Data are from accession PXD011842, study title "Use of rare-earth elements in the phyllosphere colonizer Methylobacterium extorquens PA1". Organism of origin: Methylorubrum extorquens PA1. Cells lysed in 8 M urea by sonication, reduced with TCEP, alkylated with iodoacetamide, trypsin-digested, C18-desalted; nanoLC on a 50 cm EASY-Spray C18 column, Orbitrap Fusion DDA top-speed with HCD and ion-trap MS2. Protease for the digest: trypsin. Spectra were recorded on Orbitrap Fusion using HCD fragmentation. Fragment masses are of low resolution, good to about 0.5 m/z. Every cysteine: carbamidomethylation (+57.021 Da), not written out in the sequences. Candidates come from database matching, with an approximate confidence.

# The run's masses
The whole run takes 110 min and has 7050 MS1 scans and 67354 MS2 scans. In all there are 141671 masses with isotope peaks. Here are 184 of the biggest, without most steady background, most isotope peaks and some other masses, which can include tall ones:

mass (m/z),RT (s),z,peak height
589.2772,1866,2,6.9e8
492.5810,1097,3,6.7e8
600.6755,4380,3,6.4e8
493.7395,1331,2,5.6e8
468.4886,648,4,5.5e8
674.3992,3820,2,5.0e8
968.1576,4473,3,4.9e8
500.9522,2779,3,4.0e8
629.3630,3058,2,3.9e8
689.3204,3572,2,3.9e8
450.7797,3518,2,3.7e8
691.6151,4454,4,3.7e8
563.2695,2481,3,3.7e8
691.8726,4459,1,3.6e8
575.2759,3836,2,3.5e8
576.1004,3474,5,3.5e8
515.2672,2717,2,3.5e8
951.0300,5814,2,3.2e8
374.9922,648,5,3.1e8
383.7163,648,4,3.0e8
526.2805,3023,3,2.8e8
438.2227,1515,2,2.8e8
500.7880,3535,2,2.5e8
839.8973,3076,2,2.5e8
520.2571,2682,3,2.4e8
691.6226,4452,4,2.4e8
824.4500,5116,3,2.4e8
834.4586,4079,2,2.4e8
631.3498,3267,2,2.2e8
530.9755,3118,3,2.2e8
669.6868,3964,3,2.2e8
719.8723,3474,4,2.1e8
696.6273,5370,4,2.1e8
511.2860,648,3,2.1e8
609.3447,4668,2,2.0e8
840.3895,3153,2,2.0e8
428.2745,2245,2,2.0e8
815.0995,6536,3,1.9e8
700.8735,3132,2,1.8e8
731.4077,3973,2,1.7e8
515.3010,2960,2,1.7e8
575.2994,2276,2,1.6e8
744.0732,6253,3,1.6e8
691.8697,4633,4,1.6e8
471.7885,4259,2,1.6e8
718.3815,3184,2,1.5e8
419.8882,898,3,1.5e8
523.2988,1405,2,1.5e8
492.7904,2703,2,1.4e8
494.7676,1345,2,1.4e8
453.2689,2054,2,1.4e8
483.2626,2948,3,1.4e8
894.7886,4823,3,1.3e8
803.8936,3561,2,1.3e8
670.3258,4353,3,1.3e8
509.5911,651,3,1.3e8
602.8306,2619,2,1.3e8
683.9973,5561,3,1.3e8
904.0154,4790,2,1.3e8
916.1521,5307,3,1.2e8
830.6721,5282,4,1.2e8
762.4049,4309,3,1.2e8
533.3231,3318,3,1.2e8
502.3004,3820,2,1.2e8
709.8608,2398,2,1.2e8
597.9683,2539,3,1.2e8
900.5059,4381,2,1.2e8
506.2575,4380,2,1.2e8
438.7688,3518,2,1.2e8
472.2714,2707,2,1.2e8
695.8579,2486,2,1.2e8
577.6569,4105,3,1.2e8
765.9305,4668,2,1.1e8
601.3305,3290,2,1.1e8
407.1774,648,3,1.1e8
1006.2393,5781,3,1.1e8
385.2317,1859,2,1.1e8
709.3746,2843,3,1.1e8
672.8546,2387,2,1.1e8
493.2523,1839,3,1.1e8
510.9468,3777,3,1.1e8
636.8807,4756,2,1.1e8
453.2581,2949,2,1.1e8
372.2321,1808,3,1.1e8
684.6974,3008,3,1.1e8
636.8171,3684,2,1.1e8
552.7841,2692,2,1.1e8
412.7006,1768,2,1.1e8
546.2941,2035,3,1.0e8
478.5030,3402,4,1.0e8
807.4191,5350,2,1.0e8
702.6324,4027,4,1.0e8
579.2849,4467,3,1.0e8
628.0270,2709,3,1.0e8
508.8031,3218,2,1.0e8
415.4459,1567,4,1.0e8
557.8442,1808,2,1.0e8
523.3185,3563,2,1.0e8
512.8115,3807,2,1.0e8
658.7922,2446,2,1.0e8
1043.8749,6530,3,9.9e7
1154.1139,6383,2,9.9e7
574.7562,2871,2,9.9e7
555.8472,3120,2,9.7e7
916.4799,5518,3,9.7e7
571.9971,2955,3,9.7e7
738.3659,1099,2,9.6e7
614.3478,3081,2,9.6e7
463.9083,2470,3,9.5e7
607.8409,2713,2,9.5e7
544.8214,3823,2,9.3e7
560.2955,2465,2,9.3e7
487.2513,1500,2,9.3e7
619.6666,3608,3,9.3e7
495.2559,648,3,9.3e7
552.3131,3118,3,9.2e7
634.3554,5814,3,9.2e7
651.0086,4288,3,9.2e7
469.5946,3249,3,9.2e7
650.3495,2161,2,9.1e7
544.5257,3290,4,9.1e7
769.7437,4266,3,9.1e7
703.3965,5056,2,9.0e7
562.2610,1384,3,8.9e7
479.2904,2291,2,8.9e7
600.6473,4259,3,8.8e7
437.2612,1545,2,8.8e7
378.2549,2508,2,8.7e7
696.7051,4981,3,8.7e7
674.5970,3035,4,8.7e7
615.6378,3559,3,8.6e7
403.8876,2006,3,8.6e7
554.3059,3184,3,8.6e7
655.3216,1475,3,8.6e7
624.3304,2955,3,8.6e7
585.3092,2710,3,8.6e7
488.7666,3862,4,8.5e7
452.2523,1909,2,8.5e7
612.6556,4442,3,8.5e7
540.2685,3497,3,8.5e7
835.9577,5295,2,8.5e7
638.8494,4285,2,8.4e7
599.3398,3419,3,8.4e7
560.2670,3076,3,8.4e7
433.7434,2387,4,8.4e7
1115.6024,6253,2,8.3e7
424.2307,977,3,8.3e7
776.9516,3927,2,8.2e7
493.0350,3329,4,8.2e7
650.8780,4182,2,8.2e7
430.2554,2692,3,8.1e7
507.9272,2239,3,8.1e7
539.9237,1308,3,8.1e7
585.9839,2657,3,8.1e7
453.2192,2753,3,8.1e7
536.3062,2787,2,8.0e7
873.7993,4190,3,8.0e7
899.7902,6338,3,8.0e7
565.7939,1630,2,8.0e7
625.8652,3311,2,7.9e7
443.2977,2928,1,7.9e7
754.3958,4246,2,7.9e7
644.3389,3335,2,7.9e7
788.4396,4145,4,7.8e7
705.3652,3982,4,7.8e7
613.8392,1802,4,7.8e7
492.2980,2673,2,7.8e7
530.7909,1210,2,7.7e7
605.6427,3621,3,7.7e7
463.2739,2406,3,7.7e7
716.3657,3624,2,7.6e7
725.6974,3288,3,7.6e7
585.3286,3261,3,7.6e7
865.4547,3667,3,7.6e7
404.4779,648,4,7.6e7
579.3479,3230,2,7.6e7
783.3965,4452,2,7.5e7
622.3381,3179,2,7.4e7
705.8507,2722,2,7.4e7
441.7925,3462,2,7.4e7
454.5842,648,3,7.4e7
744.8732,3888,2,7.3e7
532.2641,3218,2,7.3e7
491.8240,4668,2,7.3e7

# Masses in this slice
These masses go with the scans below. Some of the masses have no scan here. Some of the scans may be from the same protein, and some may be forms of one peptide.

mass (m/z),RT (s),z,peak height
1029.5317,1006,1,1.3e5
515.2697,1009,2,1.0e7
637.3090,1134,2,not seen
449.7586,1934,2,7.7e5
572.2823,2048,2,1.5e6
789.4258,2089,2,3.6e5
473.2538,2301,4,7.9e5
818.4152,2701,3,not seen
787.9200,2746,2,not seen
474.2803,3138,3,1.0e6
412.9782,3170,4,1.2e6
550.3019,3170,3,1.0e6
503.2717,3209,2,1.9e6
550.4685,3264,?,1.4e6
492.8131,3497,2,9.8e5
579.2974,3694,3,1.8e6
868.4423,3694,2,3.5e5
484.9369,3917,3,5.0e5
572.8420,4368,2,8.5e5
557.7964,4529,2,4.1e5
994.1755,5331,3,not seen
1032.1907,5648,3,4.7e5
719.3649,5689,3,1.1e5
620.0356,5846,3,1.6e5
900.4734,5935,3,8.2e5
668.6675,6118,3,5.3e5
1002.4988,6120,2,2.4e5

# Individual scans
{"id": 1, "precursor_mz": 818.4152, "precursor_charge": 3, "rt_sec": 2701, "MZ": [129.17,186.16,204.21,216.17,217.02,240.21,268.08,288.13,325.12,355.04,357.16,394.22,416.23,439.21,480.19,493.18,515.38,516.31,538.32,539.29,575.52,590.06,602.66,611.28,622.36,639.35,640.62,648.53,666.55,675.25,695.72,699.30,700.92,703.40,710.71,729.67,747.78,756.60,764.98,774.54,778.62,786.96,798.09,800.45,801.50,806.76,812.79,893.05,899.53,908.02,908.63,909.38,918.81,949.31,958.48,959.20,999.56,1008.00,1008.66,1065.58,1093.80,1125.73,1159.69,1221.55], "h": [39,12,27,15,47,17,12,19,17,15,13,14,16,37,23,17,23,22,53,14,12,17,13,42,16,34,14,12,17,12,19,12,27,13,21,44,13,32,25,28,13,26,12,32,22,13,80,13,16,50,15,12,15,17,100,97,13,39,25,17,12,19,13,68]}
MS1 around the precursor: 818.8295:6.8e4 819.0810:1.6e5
Fragment ions: y1-H2O 129.17; y2-H2O 186.16; y2 204.21; a3 240.21; b3 268.08; b4 325.12; b5 439.21; b6 538.32; b6 isotope 539.29; b7-NH3 622.36; b7 639.35; y13 2+ 700.92; y6 703.40; y20 3+ 710.71; y21 3+ 729.67; b15 2+ 747.78; y14 2+ 764.98; y7 774.54; precursor-H2O 3+ 812.79; y17 2+ 908.02; y18 2+ 958.48; y19 2+ 1008.00; y21 2+ 1093.80; b22 2+ 1125.73; y11 1159.69
Call: (pyro)-QGVGNVTGNDKLQAEGKAQELEGK
Confidence: confident, 99%

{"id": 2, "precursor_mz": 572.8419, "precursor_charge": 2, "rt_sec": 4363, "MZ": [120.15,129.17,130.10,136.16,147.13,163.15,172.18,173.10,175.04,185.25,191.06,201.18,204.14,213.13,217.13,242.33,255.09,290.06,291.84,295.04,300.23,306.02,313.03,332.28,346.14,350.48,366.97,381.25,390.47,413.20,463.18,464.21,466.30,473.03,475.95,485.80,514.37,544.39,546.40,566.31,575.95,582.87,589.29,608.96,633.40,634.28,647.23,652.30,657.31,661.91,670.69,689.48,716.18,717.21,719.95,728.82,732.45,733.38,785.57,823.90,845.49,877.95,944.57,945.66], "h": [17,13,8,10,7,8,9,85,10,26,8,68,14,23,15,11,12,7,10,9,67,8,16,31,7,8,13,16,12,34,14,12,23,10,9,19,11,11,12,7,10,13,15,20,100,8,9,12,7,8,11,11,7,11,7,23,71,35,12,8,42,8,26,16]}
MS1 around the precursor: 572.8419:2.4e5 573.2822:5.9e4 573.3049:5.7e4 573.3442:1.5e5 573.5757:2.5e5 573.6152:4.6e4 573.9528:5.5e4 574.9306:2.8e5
Fragment ions: y1-H2O 129.17; y1 147.13; a2 173.10; b2 201.18; y2 204.14; b3 300.23; y4 332.28; y8 2+ 366.97; b4 413.20; y5 463.18; y10 2+ 473.03; y7 633.40; y7 isotope 634.28; y8 732.45; y8 isotope 733.38; y9 845.49; y10 944.57; y10 isotope 945.66
Call: SIVLVGLMGAGK
Confidence: confident, 99%

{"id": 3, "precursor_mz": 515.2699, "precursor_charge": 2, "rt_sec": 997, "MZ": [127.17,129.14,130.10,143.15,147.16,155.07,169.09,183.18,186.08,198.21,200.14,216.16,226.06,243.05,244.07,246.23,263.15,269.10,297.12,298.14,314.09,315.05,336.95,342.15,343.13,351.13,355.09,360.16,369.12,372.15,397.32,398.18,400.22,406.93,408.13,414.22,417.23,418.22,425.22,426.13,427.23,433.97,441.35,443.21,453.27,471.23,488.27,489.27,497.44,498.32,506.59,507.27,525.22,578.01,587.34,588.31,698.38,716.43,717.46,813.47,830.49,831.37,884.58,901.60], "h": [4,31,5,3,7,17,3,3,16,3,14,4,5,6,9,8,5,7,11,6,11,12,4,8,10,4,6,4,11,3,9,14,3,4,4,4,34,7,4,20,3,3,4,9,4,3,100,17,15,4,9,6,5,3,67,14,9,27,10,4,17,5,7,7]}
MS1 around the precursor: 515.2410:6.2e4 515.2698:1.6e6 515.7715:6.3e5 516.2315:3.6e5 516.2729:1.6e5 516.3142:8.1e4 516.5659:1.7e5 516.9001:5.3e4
Fragment ions: b2 or y1-H2O 129.14; y1 147.16; b3 200.14; y2 246.23; b4-NH3 297.12; b4 314.09; y3-H2O 342.15; y3-NH3 343.13; y3 360.16; y4-NH3 400.22; y4 417.23; y4 isotope 418.22; b5-H2O 425.22; b5-NH3 426.13; b5-NH3 isotope 427.23; b5 443.21; y5-NH3 471.23; y5 488.27; y5 isotope 489.27; precursor-H2O 2+ 506.59; b6-NH3 525.22; y6 587.34; y6 isotope 588.31; y7-H2O 698.38; y7 716.43; y7 isotope 717.46; y8-NH3 813.47; y8 830.49; y8 isotope 831.37; y9 901.60
Call: GAANEVAGNVK
Confidence: confident, 99%

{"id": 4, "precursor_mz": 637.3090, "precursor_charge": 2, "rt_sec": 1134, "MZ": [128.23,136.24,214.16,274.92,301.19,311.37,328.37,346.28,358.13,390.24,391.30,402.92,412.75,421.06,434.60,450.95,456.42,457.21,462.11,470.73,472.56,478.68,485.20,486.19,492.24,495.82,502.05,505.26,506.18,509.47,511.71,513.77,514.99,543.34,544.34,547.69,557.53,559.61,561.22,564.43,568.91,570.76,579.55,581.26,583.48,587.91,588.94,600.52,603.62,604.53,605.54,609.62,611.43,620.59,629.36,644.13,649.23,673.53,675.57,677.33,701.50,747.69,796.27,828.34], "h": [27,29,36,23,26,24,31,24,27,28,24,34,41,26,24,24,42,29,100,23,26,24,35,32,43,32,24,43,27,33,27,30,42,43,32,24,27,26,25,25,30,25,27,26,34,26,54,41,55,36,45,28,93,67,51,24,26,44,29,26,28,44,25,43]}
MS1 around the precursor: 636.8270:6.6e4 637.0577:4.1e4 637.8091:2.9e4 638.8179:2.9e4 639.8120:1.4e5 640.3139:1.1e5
Fragment ions: no assignments
Call: no peptide assigned

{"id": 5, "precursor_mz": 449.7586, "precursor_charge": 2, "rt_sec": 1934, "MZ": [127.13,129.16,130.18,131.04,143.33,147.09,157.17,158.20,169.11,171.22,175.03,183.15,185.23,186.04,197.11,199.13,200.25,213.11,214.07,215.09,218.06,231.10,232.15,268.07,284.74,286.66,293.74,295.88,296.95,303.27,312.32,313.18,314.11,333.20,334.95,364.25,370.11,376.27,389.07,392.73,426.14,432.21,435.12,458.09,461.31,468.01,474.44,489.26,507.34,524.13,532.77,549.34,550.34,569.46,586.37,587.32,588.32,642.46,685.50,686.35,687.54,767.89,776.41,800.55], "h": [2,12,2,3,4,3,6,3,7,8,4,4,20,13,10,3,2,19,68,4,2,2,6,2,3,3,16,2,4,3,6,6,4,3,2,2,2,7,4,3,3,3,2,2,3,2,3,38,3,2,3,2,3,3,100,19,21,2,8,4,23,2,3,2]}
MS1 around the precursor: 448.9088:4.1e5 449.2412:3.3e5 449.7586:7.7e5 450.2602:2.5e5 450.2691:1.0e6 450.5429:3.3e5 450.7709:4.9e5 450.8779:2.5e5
Fragment ions: y1 175.03; b2-NH3 197.11; b2 214.07; y2 232.15; y6 2+ 293.74; b3 313.18; y4 376.27; y5 489.26; y6 586.37; y6 isotope 587.32
Call: VNVPLSGGR
Confidence: confident, 99%

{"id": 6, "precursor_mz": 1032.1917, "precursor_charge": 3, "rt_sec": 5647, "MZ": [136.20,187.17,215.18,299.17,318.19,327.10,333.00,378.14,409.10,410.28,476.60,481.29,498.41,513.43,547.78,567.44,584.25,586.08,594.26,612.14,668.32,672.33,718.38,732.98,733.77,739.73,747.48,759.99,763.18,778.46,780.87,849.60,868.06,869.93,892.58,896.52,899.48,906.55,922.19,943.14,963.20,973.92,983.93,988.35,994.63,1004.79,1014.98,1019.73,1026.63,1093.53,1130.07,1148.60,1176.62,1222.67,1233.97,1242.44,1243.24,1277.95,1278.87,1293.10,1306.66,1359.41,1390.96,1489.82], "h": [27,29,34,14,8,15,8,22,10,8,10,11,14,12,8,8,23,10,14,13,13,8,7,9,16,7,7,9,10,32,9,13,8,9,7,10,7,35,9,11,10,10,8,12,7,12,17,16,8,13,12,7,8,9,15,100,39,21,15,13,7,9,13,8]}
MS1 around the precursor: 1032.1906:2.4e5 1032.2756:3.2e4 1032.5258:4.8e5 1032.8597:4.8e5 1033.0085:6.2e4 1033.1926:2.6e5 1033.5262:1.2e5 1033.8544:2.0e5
Fragment ions: Y immonium 136.20; a2 187.17; b2 215.18; b3 378.14; a4 513.43; b5-H2O 594.26; y6 778.46; y7 849.60; y8 906.55; b18 2+ 973.92; y9 1019.73; precursor-H2O 3+ 1026.63; y20 2+ 1130.07; y10 1148.60; y23 2+ 1242.44; y24 2+ or y11 1277.95; y25 2+ 1359.41; y12 1390.96; y13 1489.82
Call: TLYYAPGACSLASHIVLEEIGAPYETIR
Confidence: fairly confident, 90%

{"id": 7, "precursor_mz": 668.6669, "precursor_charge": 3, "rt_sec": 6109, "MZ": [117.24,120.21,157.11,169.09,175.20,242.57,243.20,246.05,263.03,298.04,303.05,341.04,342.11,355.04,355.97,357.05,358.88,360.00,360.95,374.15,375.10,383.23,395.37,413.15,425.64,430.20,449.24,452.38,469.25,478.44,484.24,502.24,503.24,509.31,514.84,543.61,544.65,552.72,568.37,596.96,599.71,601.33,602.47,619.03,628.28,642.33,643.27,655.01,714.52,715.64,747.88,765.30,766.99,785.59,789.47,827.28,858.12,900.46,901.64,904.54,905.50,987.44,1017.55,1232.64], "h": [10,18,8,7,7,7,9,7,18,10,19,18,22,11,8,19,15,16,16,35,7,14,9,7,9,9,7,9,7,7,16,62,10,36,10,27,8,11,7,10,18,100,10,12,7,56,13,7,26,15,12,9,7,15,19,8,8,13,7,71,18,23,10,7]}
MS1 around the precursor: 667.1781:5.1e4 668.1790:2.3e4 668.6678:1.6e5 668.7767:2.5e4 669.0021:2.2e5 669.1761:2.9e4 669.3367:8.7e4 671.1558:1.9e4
Fragment ions: F immonium 120.21; y1-H2O 157.11; y1 175.20; y2 246.05; y3 303.05; y4 374.15; y4 isotope 375.10; b7 2+ 395.37; y5-H2O 484.24; y5 502.24; y5 isotope 503.24; b9 2+ 509.31; b10 2+ 552.72; y6 601.33; y6 isotope 602.47; b6 642.33; b6 isotope 643.27; y7 714.52; y7 isotope 715.64; y15 2+ 766.99; y8 785.59; b7 789.47; y9 900.46; y9 isotope 901.64; b8 904.54; b8 isotope 905.50; y10 987.44; b9 1017.55
Call: CPVDAVFDLSDALVQAGAR
Confidence: confident, 99%

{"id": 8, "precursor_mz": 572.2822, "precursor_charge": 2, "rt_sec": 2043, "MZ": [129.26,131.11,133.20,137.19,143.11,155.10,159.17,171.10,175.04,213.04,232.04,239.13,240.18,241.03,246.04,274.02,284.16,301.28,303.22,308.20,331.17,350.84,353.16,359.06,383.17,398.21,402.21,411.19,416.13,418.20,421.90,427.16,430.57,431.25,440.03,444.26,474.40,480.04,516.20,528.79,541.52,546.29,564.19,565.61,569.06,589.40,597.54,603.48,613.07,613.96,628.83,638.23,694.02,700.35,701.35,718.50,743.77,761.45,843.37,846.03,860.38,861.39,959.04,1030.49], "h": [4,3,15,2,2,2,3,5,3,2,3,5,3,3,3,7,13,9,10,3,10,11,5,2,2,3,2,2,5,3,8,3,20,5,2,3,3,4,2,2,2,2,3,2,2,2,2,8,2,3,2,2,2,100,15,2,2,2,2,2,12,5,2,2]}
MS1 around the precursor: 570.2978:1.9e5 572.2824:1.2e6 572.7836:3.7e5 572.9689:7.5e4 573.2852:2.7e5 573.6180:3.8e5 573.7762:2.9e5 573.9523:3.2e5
Fragment ions: a2 143.11; b2 171.10; y1 175.04; y2 232.04; b3 284.16; y3 303.22; y7 2+ 350.84; y4 418.20; y8 2+ 430.57; b4 444.26; y6 603.48; y7 700.35; y7 isotope 701.35; y8-NH3 843.37; y8 860.38; y8 isotope 861.39; y10 1030.49
Call: LGLCPGQDAGR
Confidence: confident, 99%

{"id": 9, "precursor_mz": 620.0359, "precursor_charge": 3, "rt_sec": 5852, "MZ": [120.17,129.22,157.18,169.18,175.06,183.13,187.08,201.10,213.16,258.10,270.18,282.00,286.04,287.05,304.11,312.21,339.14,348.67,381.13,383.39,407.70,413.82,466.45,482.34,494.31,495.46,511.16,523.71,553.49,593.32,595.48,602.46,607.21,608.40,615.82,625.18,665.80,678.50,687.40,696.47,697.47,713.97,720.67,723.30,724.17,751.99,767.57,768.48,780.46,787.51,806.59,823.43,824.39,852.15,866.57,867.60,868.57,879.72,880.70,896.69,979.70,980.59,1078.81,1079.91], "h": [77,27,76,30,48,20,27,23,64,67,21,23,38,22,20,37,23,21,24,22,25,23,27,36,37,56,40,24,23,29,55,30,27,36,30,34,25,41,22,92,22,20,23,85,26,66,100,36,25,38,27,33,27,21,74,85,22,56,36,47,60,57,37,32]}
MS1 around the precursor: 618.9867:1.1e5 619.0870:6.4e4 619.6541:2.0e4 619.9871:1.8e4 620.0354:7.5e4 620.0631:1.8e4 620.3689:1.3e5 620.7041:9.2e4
Fragment ions: a2 129.22; b2 or y1-H2O 157.18; y1 175.06; a3 258.10; b3 286.04; y2 312.21; b4-H2O 339.14; b6 511.16; y5 595.48; y12 2+ 625.18; y6 696.47; y6 isotope 697.47; y14-H2O 2+ 713.97; y14 2+ 723.30; y7 767.57; y7 isotope 768.48; b9 780.46; y8 866.57; y9 979.70; y10 1078.81; y10 isotope 1079.91
Call: VGEAGPVGLVIVATGLLHR
Confidence: confident, 99%

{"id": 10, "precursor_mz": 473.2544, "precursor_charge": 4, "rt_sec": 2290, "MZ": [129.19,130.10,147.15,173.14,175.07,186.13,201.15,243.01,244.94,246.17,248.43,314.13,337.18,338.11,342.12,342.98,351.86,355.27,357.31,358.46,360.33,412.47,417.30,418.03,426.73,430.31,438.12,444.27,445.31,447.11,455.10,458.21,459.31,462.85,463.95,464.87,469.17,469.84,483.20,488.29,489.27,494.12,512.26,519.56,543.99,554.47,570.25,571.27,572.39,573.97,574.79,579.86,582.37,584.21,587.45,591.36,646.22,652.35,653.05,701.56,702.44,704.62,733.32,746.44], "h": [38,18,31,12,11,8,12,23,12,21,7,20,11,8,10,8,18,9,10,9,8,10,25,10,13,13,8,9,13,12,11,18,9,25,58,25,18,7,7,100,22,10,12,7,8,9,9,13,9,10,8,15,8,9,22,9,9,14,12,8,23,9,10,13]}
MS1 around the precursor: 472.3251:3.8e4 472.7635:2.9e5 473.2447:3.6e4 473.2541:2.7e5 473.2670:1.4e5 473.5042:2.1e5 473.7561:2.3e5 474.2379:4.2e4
Relative to scan 3, the neutral mass is about 860.46 Da heavier. Shared peaks include that scan's y1, y2, y3, y4, y5 and y6.
Fragment ions: y1-H2O 129.19; y1 147.15; b2 175.07; y2 246.17; y3 360.33; y4 417.30; y5 488.29; y5 isotope 489.27; y6 587.45; b13 2+ 652.35; b7 733.32
Call: SSTTDKIKGAANEVAGNVK
Confidence: confident, 99%

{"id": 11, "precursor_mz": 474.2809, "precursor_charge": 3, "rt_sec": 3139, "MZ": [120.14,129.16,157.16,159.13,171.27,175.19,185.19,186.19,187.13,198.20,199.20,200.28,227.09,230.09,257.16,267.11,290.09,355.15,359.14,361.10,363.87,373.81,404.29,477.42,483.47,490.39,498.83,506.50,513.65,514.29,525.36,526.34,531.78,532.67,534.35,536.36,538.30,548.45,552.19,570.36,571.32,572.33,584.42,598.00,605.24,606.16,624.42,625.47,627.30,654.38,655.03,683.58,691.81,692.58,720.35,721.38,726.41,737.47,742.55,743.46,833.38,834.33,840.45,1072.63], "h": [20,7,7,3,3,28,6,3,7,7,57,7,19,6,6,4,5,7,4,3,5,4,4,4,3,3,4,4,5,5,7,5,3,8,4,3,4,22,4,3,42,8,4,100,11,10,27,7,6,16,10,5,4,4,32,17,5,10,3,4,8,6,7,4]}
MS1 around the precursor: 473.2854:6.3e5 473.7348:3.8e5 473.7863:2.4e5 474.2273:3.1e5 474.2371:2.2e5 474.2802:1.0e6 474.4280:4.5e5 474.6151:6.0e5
Fragment ions: y1-H2O 157.16; y1 175.19; a2 199.20; b2 227.09; y2 290.09; y3 361.10; y9 2+ 498.83; y10 2+ 548.45; y5 571.32; y5 isotope 572.33; y11 2+ 598.00; y12 2+ 654.38; y7 743.46; y8 840.45
Call: LLVVRPGDPLADR
Confidence: confident, 99%

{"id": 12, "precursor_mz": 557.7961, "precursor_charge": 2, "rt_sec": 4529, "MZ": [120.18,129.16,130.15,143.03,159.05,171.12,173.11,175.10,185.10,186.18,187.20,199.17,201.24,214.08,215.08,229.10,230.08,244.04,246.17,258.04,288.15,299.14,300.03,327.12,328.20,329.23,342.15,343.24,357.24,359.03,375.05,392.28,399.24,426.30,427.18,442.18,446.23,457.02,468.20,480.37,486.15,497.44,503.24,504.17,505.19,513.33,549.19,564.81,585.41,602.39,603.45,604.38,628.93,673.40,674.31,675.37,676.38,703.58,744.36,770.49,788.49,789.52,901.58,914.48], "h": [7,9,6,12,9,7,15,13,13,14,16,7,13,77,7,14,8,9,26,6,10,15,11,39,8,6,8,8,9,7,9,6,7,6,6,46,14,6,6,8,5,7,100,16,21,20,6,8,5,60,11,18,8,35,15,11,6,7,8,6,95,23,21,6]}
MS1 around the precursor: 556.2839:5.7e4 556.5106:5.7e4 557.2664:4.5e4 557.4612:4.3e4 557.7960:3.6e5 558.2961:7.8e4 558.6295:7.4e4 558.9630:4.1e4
Fragment ions: y1 175.10; a2 186.18; b2 214.08; y2-NH3 229.10; y2 246.17; a3 299.14; b3 327.12; y3-H2O 357.24; b4 442.18; y4 446.23; y5-NH3 486.15; y5 503.24; y5 isotope 504.17; b5 513.33; y6 602.39; y6 isotope 603.45; y7 673.40; y7 isotope 674.31; y8-H2O 770.49; y8 788.49; y8 isotope 789.52; y9 901.58
Call: (carb)-GLIDAVGAEAR
Confidence: fairly confident, 90%

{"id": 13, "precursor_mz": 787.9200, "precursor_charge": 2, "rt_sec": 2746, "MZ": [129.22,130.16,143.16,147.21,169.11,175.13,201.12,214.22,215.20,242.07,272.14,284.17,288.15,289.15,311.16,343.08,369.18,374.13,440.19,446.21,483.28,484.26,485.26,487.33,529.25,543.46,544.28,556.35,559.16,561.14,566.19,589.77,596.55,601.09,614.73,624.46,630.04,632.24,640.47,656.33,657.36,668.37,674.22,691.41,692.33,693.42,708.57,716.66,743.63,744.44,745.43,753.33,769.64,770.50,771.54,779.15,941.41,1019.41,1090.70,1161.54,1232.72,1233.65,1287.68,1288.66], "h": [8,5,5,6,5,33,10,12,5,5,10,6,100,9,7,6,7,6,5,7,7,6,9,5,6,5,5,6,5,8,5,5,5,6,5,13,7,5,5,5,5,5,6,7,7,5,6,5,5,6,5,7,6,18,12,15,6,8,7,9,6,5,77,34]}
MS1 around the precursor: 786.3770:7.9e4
Fragment ions: y1 175.13; b2 214.22; y2 288.15; y8 2+ 483.28; y4 566.19; precursor-H2O 2+ 779.15; b12 1287.68; b12 isotope 1288.66
Call: VNVPLSGGREYDIR
Confidence: leaning, 65%

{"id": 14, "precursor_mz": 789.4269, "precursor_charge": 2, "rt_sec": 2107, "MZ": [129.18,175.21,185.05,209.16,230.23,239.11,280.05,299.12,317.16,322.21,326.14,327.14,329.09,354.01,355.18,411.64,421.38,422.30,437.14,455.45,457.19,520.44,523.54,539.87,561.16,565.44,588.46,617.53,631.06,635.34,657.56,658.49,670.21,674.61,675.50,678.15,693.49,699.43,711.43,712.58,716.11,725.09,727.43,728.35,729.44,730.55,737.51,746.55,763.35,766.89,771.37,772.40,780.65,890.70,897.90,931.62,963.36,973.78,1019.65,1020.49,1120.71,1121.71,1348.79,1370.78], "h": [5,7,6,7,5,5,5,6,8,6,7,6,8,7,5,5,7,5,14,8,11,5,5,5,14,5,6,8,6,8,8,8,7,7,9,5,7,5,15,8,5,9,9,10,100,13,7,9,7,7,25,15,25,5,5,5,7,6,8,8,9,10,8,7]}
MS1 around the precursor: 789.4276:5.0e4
Fragment ions: no assignments
Call: unknown

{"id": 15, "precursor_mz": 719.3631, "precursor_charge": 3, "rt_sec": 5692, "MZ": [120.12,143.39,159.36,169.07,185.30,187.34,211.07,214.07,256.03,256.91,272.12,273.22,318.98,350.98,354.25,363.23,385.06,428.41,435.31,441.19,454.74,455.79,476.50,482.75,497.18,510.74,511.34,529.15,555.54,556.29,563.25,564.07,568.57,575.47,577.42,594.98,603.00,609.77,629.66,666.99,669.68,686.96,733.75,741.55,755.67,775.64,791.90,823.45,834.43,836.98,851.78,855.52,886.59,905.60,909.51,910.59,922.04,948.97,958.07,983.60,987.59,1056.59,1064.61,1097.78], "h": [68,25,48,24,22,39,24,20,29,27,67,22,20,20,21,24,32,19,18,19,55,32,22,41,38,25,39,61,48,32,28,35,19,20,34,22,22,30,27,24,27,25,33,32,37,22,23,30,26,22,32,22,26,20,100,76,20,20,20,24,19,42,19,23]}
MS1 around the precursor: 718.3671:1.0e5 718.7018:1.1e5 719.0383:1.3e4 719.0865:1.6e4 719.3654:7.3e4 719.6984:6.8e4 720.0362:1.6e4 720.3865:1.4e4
Fragment ions: F immonium 120.12; W immonium 159.36; b3 256.03; y5 555.54; y12 2+ 669.68; y6 741.55; b16 2+ 851.78; y8 909.51; b10 987.59; y9 1056.59
Call: GPTIGFDMPALFPAWTAHAR
Confidence: fairly confident, 90%

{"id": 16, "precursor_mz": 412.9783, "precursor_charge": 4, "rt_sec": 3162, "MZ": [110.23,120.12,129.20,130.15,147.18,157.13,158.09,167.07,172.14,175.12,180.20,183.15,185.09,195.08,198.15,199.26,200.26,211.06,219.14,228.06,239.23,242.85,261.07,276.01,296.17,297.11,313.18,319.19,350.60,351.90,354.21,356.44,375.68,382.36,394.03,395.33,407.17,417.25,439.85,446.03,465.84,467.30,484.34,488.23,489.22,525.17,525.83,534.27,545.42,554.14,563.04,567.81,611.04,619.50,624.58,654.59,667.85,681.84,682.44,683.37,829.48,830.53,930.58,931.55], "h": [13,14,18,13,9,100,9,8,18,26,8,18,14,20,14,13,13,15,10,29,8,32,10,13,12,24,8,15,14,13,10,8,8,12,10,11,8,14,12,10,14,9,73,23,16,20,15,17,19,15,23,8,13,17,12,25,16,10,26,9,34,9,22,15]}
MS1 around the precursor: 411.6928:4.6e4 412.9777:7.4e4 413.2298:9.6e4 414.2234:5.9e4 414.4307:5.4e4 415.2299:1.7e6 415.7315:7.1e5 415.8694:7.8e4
Fragment ions: H immonium 110.23; F immonium 120.12; a2 or y1-H2O 157.13; b2-H2O 167.07; y1 175.12; b2 185.09; y10 3+ 375.68; y3 417.25; y8 2+ 465.84; b9 2+ 484.34; y4 488.23; y9 2+ 534.27; y10 2+ 563.04; y11 2+ 619.50; y6 682.44; y6 isotope 683.37; y7 829.48; y7 isotope 830.53; y8 930.58; y8 isotope 931.55
Call: ALLNLGHTFGHALER
Confidence: confident, 99%

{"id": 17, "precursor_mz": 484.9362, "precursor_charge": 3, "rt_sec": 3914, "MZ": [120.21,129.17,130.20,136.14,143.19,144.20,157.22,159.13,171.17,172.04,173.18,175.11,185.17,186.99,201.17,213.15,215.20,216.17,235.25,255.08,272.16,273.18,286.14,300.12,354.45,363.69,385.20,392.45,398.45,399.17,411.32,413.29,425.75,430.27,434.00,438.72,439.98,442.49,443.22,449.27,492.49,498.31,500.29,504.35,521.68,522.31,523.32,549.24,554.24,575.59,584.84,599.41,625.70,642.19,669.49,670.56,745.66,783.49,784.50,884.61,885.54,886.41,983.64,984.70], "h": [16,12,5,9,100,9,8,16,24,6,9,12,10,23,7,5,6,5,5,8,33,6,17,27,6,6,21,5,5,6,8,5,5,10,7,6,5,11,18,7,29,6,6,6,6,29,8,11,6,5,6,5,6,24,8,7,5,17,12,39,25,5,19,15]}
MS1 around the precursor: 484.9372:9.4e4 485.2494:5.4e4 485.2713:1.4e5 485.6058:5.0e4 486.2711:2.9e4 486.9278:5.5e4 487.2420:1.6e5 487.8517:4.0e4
Fragment ions: F immonium 120.21; a2 143.19; y1-H2O 157.22; b2 171.17; y1 175.11; y2 272.16; b3 286.14; y3 385.20; y6 2+ 392.45; y7 2+ 443.22; y8 2+ 492.49; y4-H2O 504.35; y4 522.31; y4 isotope 523.32; y9 2+ 549.24; y11 2+ 642.19; y5 669.49; y6 783.49; y7 884.61; y7 isotope 885.54; y8 983.64; y8 isotope 984.70
Call: AVDALVTNFHLPR
Confidence: confident, 99%

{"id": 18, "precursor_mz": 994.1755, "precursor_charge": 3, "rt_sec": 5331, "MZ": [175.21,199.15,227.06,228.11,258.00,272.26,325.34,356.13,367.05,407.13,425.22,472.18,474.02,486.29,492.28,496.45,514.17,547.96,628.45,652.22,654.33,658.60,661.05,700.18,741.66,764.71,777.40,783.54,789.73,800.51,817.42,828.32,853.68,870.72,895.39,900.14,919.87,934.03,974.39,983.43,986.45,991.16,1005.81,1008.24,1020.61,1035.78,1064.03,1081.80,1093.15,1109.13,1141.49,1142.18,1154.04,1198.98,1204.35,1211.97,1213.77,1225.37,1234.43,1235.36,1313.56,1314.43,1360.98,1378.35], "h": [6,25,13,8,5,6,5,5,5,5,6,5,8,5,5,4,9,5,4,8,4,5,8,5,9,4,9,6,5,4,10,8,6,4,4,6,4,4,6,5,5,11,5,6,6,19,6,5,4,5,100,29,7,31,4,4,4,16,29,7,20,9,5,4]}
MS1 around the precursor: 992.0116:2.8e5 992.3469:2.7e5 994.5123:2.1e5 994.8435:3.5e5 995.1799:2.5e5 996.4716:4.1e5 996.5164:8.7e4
Fragment ions: y1 175.21; a2 199.15; b2 227.06; b3 356.13; b4-H2O 425.22; y4 492.28; b5 514.17; b7 700.18; y23-H2O 3+ or y23-NH3 3+ 817.42; y21 2+ 1141.49; y22 2+ 1198.98; y23-H2O 2+ or y23-NH3 2+ 1225.37; y23 2+ 1234.43
Call: LLESAADPDGTIRPFSGATDIFITPGYR
Confidence: fairly confident, 90%

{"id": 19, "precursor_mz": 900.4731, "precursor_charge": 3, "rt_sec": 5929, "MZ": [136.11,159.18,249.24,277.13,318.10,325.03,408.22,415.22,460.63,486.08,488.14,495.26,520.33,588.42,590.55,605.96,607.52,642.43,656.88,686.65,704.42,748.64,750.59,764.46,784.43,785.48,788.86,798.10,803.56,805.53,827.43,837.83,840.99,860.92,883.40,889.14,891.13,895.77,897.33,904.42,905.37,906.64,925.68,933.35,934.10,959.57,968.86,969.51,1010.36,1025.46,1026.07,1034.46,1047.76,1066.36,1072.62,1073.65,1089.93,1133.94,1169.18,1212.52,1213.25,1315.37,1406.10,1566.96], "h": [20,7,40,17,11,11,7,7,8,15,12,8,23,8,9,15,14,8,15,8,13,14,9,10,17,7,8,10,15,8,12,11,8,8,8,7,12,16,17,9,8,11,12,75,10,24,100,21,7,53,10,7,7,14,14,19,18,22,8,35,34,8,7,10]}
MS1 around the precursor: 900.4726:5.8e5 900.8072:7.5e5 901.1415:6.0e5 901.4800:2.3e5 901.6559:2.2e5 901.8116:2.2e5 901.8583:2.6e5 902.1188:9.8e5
Fragment ions: Y immonium 136.11; a2 249.24; b2 277.13; y15 2+ 748.64; b7 764.46; y7 803.56; b17-H2O 2+ 805.53; y18-H2O 2+ 895.77; y18 2+ 904.42; y19 2+ 933.35; y9 959.57; y20 2+ 968.86; y21 2+ 1025.46; y10 1072.62; y22 2+ 1089.93; y25 2+ 1212.52; y16 1566.96
Call: YLSASEIAGQLASGAAHLGVTGEDLIR
Confidence: fairly confident, 90%

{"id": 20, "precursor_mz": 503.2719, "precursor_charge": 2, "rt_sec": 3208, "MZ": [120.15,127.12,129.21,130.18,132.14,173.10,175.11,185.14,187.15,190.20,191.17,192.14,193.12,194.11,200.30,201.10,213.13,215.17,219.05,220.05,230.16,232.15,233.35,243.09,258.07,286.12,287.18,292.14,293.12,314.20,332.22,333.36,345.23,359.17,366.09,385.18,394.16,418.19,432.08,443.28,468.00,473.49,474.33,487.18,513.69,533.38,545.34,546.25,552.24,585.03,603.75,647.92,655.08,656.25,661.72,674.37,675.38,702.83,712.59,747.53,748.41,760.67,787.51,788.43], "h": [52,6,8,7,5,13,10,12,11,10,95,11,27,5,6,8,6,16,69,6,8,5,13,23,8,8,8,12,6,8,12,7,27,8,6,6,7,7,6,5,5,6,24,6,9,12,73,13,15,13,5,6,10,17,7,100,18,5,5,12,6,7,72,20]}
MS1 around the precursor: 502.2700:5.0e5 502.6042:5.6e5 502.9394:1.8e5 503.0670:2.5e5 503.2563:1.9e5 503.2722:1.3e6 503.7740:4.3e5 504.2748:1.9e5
Fragment ions: F immonium 120.15; a2 191.17; b2-H2O 201.10; y2-NH3 215.17; b2 219.05; y2 232.15; b3-H2O 314.20; b3 332.22; y3 345.23; b4-H2O 443.28; y4 474.33; y5 545.34; y5 isotope 546.25; y6 674.37; y6 isotope 675.38; y7 787.51; y7 isotope 788.43
Call: AFLEAELRG
Confidence: confident, 99%

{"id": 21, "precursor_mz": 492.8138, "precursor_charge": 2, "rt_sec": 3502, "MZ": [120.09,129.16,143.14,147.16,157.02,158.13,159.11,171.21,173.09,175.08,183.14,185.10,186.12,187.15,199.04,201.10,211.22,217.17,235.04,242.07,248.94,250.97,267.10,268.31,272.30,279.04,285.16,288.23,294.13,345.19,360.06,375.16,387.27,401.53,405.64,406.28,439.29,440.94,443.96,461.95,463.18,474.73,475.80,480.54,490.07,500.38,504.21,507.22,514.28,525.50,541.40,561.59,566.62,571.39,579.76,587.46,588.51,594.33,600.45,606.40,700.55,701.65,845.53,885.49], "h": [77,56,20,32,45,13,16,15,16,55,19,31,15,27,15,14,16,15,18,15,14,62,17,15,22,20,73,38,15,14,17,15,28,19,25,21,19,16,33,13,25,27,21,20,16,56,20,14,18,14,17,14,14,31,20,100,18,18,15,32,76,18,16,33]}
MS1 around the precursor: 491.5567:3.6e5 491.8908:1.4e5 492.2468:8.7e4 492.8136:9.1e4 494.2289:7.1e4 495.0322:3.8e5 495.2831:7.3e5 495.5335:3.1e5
Fragment ions: a2 129.16; b2 157.02; y1 175.08; y4 2+ 250.97; b3-H2O 267.10; b3 285.16; y2 288.23; y3 387.27; y4 500.38; y5 587.46; y5 isotope 588.51; y6 700.55; y6 isotope 701.65; y8 885.49
Call: VGQLSLVLR
Confidence: confident, 99%

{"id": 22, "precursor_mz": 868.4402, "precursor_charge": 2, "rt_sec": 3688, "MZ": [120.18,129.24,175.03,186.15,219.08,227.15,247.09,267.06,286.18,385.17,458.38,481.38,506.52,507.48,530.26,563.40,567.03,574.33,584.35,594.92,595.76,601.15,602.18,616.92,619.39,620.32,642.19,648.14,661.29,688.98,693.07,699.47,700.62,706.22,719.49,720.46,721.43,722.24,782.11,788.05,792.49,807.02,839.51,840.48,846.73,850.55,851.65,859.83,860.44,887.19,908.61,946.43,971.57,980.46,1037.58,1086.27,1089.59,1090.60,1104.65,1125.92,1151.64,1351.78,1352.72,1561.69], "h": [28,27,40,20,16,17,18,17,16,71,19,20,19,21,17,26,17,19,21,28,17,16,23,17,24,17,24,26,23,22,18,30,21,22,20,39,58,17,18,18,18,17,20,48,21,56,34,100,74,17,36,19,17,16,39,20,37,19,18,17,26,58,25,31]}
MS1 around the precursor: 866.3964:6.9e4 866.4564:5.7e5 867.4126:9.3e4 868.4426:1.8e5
Fragment ions: F immonium 120.18; a1 129.24; y1 175.03; y2-H2O 286.18; b3 385.17; b4-H2O 530.26; y11 2+ 594.92; b5 619.39; y6 699.47; precursor-H2O 2+ 859.83; b8 908.61; b9 1037.58; b10 1151.64; y12 1351.78; y12 isotope 1352.72; b14 1561.69
Call: RIDYAFAAENPLAER
Confidence: confident, 98%

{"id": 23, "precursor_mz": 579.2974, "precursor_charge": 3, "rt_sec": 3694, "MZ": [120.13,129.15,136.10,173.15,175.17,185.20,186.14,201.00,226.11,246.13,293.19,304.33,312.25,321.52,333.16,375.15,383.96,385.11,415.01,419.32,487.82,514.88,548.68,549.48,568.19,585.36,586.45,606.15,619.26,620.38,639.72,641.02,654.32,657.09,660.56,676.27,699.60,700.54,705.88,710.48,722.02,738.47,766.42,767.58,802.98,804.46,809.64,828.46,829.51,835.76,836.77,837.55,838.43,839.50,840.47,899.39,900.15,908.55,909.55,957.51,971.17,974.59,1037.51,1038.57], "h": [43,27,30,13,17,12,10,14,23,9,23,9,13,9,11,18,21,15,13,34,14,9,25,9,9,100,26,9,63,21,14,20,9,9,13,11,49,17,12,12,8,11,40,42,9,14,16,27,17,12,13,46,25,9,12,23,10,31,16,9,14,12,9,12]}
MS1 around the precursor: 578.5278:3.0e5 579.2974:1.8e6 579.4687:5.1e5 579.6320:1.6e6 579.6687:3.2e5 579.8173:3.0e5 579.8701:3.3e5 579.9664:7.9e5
Same neutral mass as scan 22, in a different charge state and at about the same time. The peaks in common include that scan's b5, b8, b9, y1 and y6.
Fragment ions: F immonium 120.13; a1 129.15; Y immonium 136.10; y1 175.17; y2 304.33; y3 375.15; b6 2+ 383.96; y7 2+ 415.01; b7 2+ 419.32; y5 585.36; y5 isotope 586.45; b5 619.26; b5 isotope 620.38; y12 2+ 676.27; y6 699.60; y6 isotope 700.54; b6 766.42; y7 828.46; y7 isotope 829.51; b7 837.55; b7 isotope 838.43; y8 899.39; b8 908.55; b8 isotope 909.55; b9 1037.51
Call: RIDYAFAAENPLAER
Confidence: confident, 99%

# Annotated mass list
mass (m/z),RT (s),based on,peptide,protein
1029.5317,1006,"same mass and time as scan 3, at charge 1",GAANEVAGNVK,CsbD family protein (A0A1S1P5K7)
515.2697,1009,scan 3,GAANEVAGNVK,CsbD family protein (A0A1S1P5K7)
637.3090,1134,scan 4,no label,-
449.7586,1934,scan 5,VNVPLSGGR,aroK
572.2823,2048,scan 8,LGLCPGQDAGR,aroK
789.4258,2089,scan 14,no label,-
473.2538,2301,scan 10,SSTTDKIKGAANEVAGNVK,CsbD family protein (A0A1S1P5K7)
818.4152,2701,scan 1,(pyro)-QGVGNVTGNDKLQAEGKAQELEGK,CsbD family protein (A0A1S1P5K7)
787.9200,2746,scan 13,VNVPLSGGREYDIR (uncertain),"aroK, if the peptide is right"
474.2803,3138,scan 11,LLVVRPGDPLADR,queA
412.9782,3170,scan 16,ALLNLGHTFGHALER,aroK
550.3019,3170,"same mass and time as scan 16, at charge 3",ALLNLGHTFGHALER,aroK
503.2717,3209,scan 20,AFLEAELRG,aroK
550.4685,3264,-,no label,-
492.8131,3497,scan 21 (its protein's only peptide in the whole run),VGQLSLVLR,cpaB (rests on one peptide)
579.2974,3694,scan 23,RIDYAFAAENPLAER,hisG
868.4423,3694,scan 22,RIDYAFAAENPLAER,hisG
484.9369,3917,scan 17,AVDALVTNFHLPR,queA
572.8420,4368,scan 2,SIVLVGLMGAGK,aroK
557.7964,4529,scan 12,(carb)-GLIDAVGAEAR,aroK
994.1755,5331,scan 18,LLESAADPDGTIRPFSGATDIFITPGYR,queA
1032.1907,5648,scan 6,TLYYAPGACSLASHIVLEEIGAPYETIR,Glutathione S-transferase N-terminal domain-containing protein (A0AAX3WF85)
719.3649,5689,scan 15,GPTIGFDMPALFPAWTAHAR,Glutathione S-transferase N-terminal domain-containing protein (A0AAX3WF85)
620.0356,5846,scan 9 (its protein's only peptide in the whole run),VGEAGPVGLVIVATGLLHR,SDR family NAD(P)-dependent oxidoreductase (A0AAX3WII9) (rests on one peptide)
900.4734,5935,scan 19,YLSASEIAGQLASGAAHLGVTGEDLIR,hisG
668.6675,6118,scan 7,CPVDAVFDLSDALVQAGAR,hisG
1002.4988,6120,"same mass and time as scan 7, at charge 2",CPVDAVFDLSDALVQAGAR,hisG

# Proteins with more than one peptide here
- Scans 1, 3 and 10: 3 peptides of CsbD family protein (BK022_12065, A0A1S1P5K7, Methylorubrum extorquens). These scans cover residues 2-44 of its 67 residues.
- Scans 2, 5, 8, 12, 16 and 20: 6 peptides of Multifunctional fusion protein (aroK, A0A2N9AUD2, Methylorubrum extorquens). These scans cover residues 27-38, 215-223, 232-242, 452-466, 495-505 and 571-579 of its 579 residues. Scan 13 may belong here too.
- Scans 6 and 15: 2 peptides of Glutathione S-transferase N-terminal domain-containing protein (KEC54_27835, A0AAX3WF85, Methylorubrum extorquens). These scans cover residues 5-32 and 174-193 of its 214 residues.
- Scans 7, 19, 22 and 23: 3 peptides of ATP phosphoribosyltransferase (hisG, A0A1P8QWN9, Methylorubrum extorquens). These scans cover residues 54-80, 282-300 and 306-320 of its 325 residues.
- Scans 11, 17 and 18: 3 peptides of S-adenosylmethionine:tRNA ribosyltransferase-isomerase (queA, A9VX03, Methylorubrum extorquens). These scans cover residues 28-40, 275-302 and 305-317 of its 368 residues.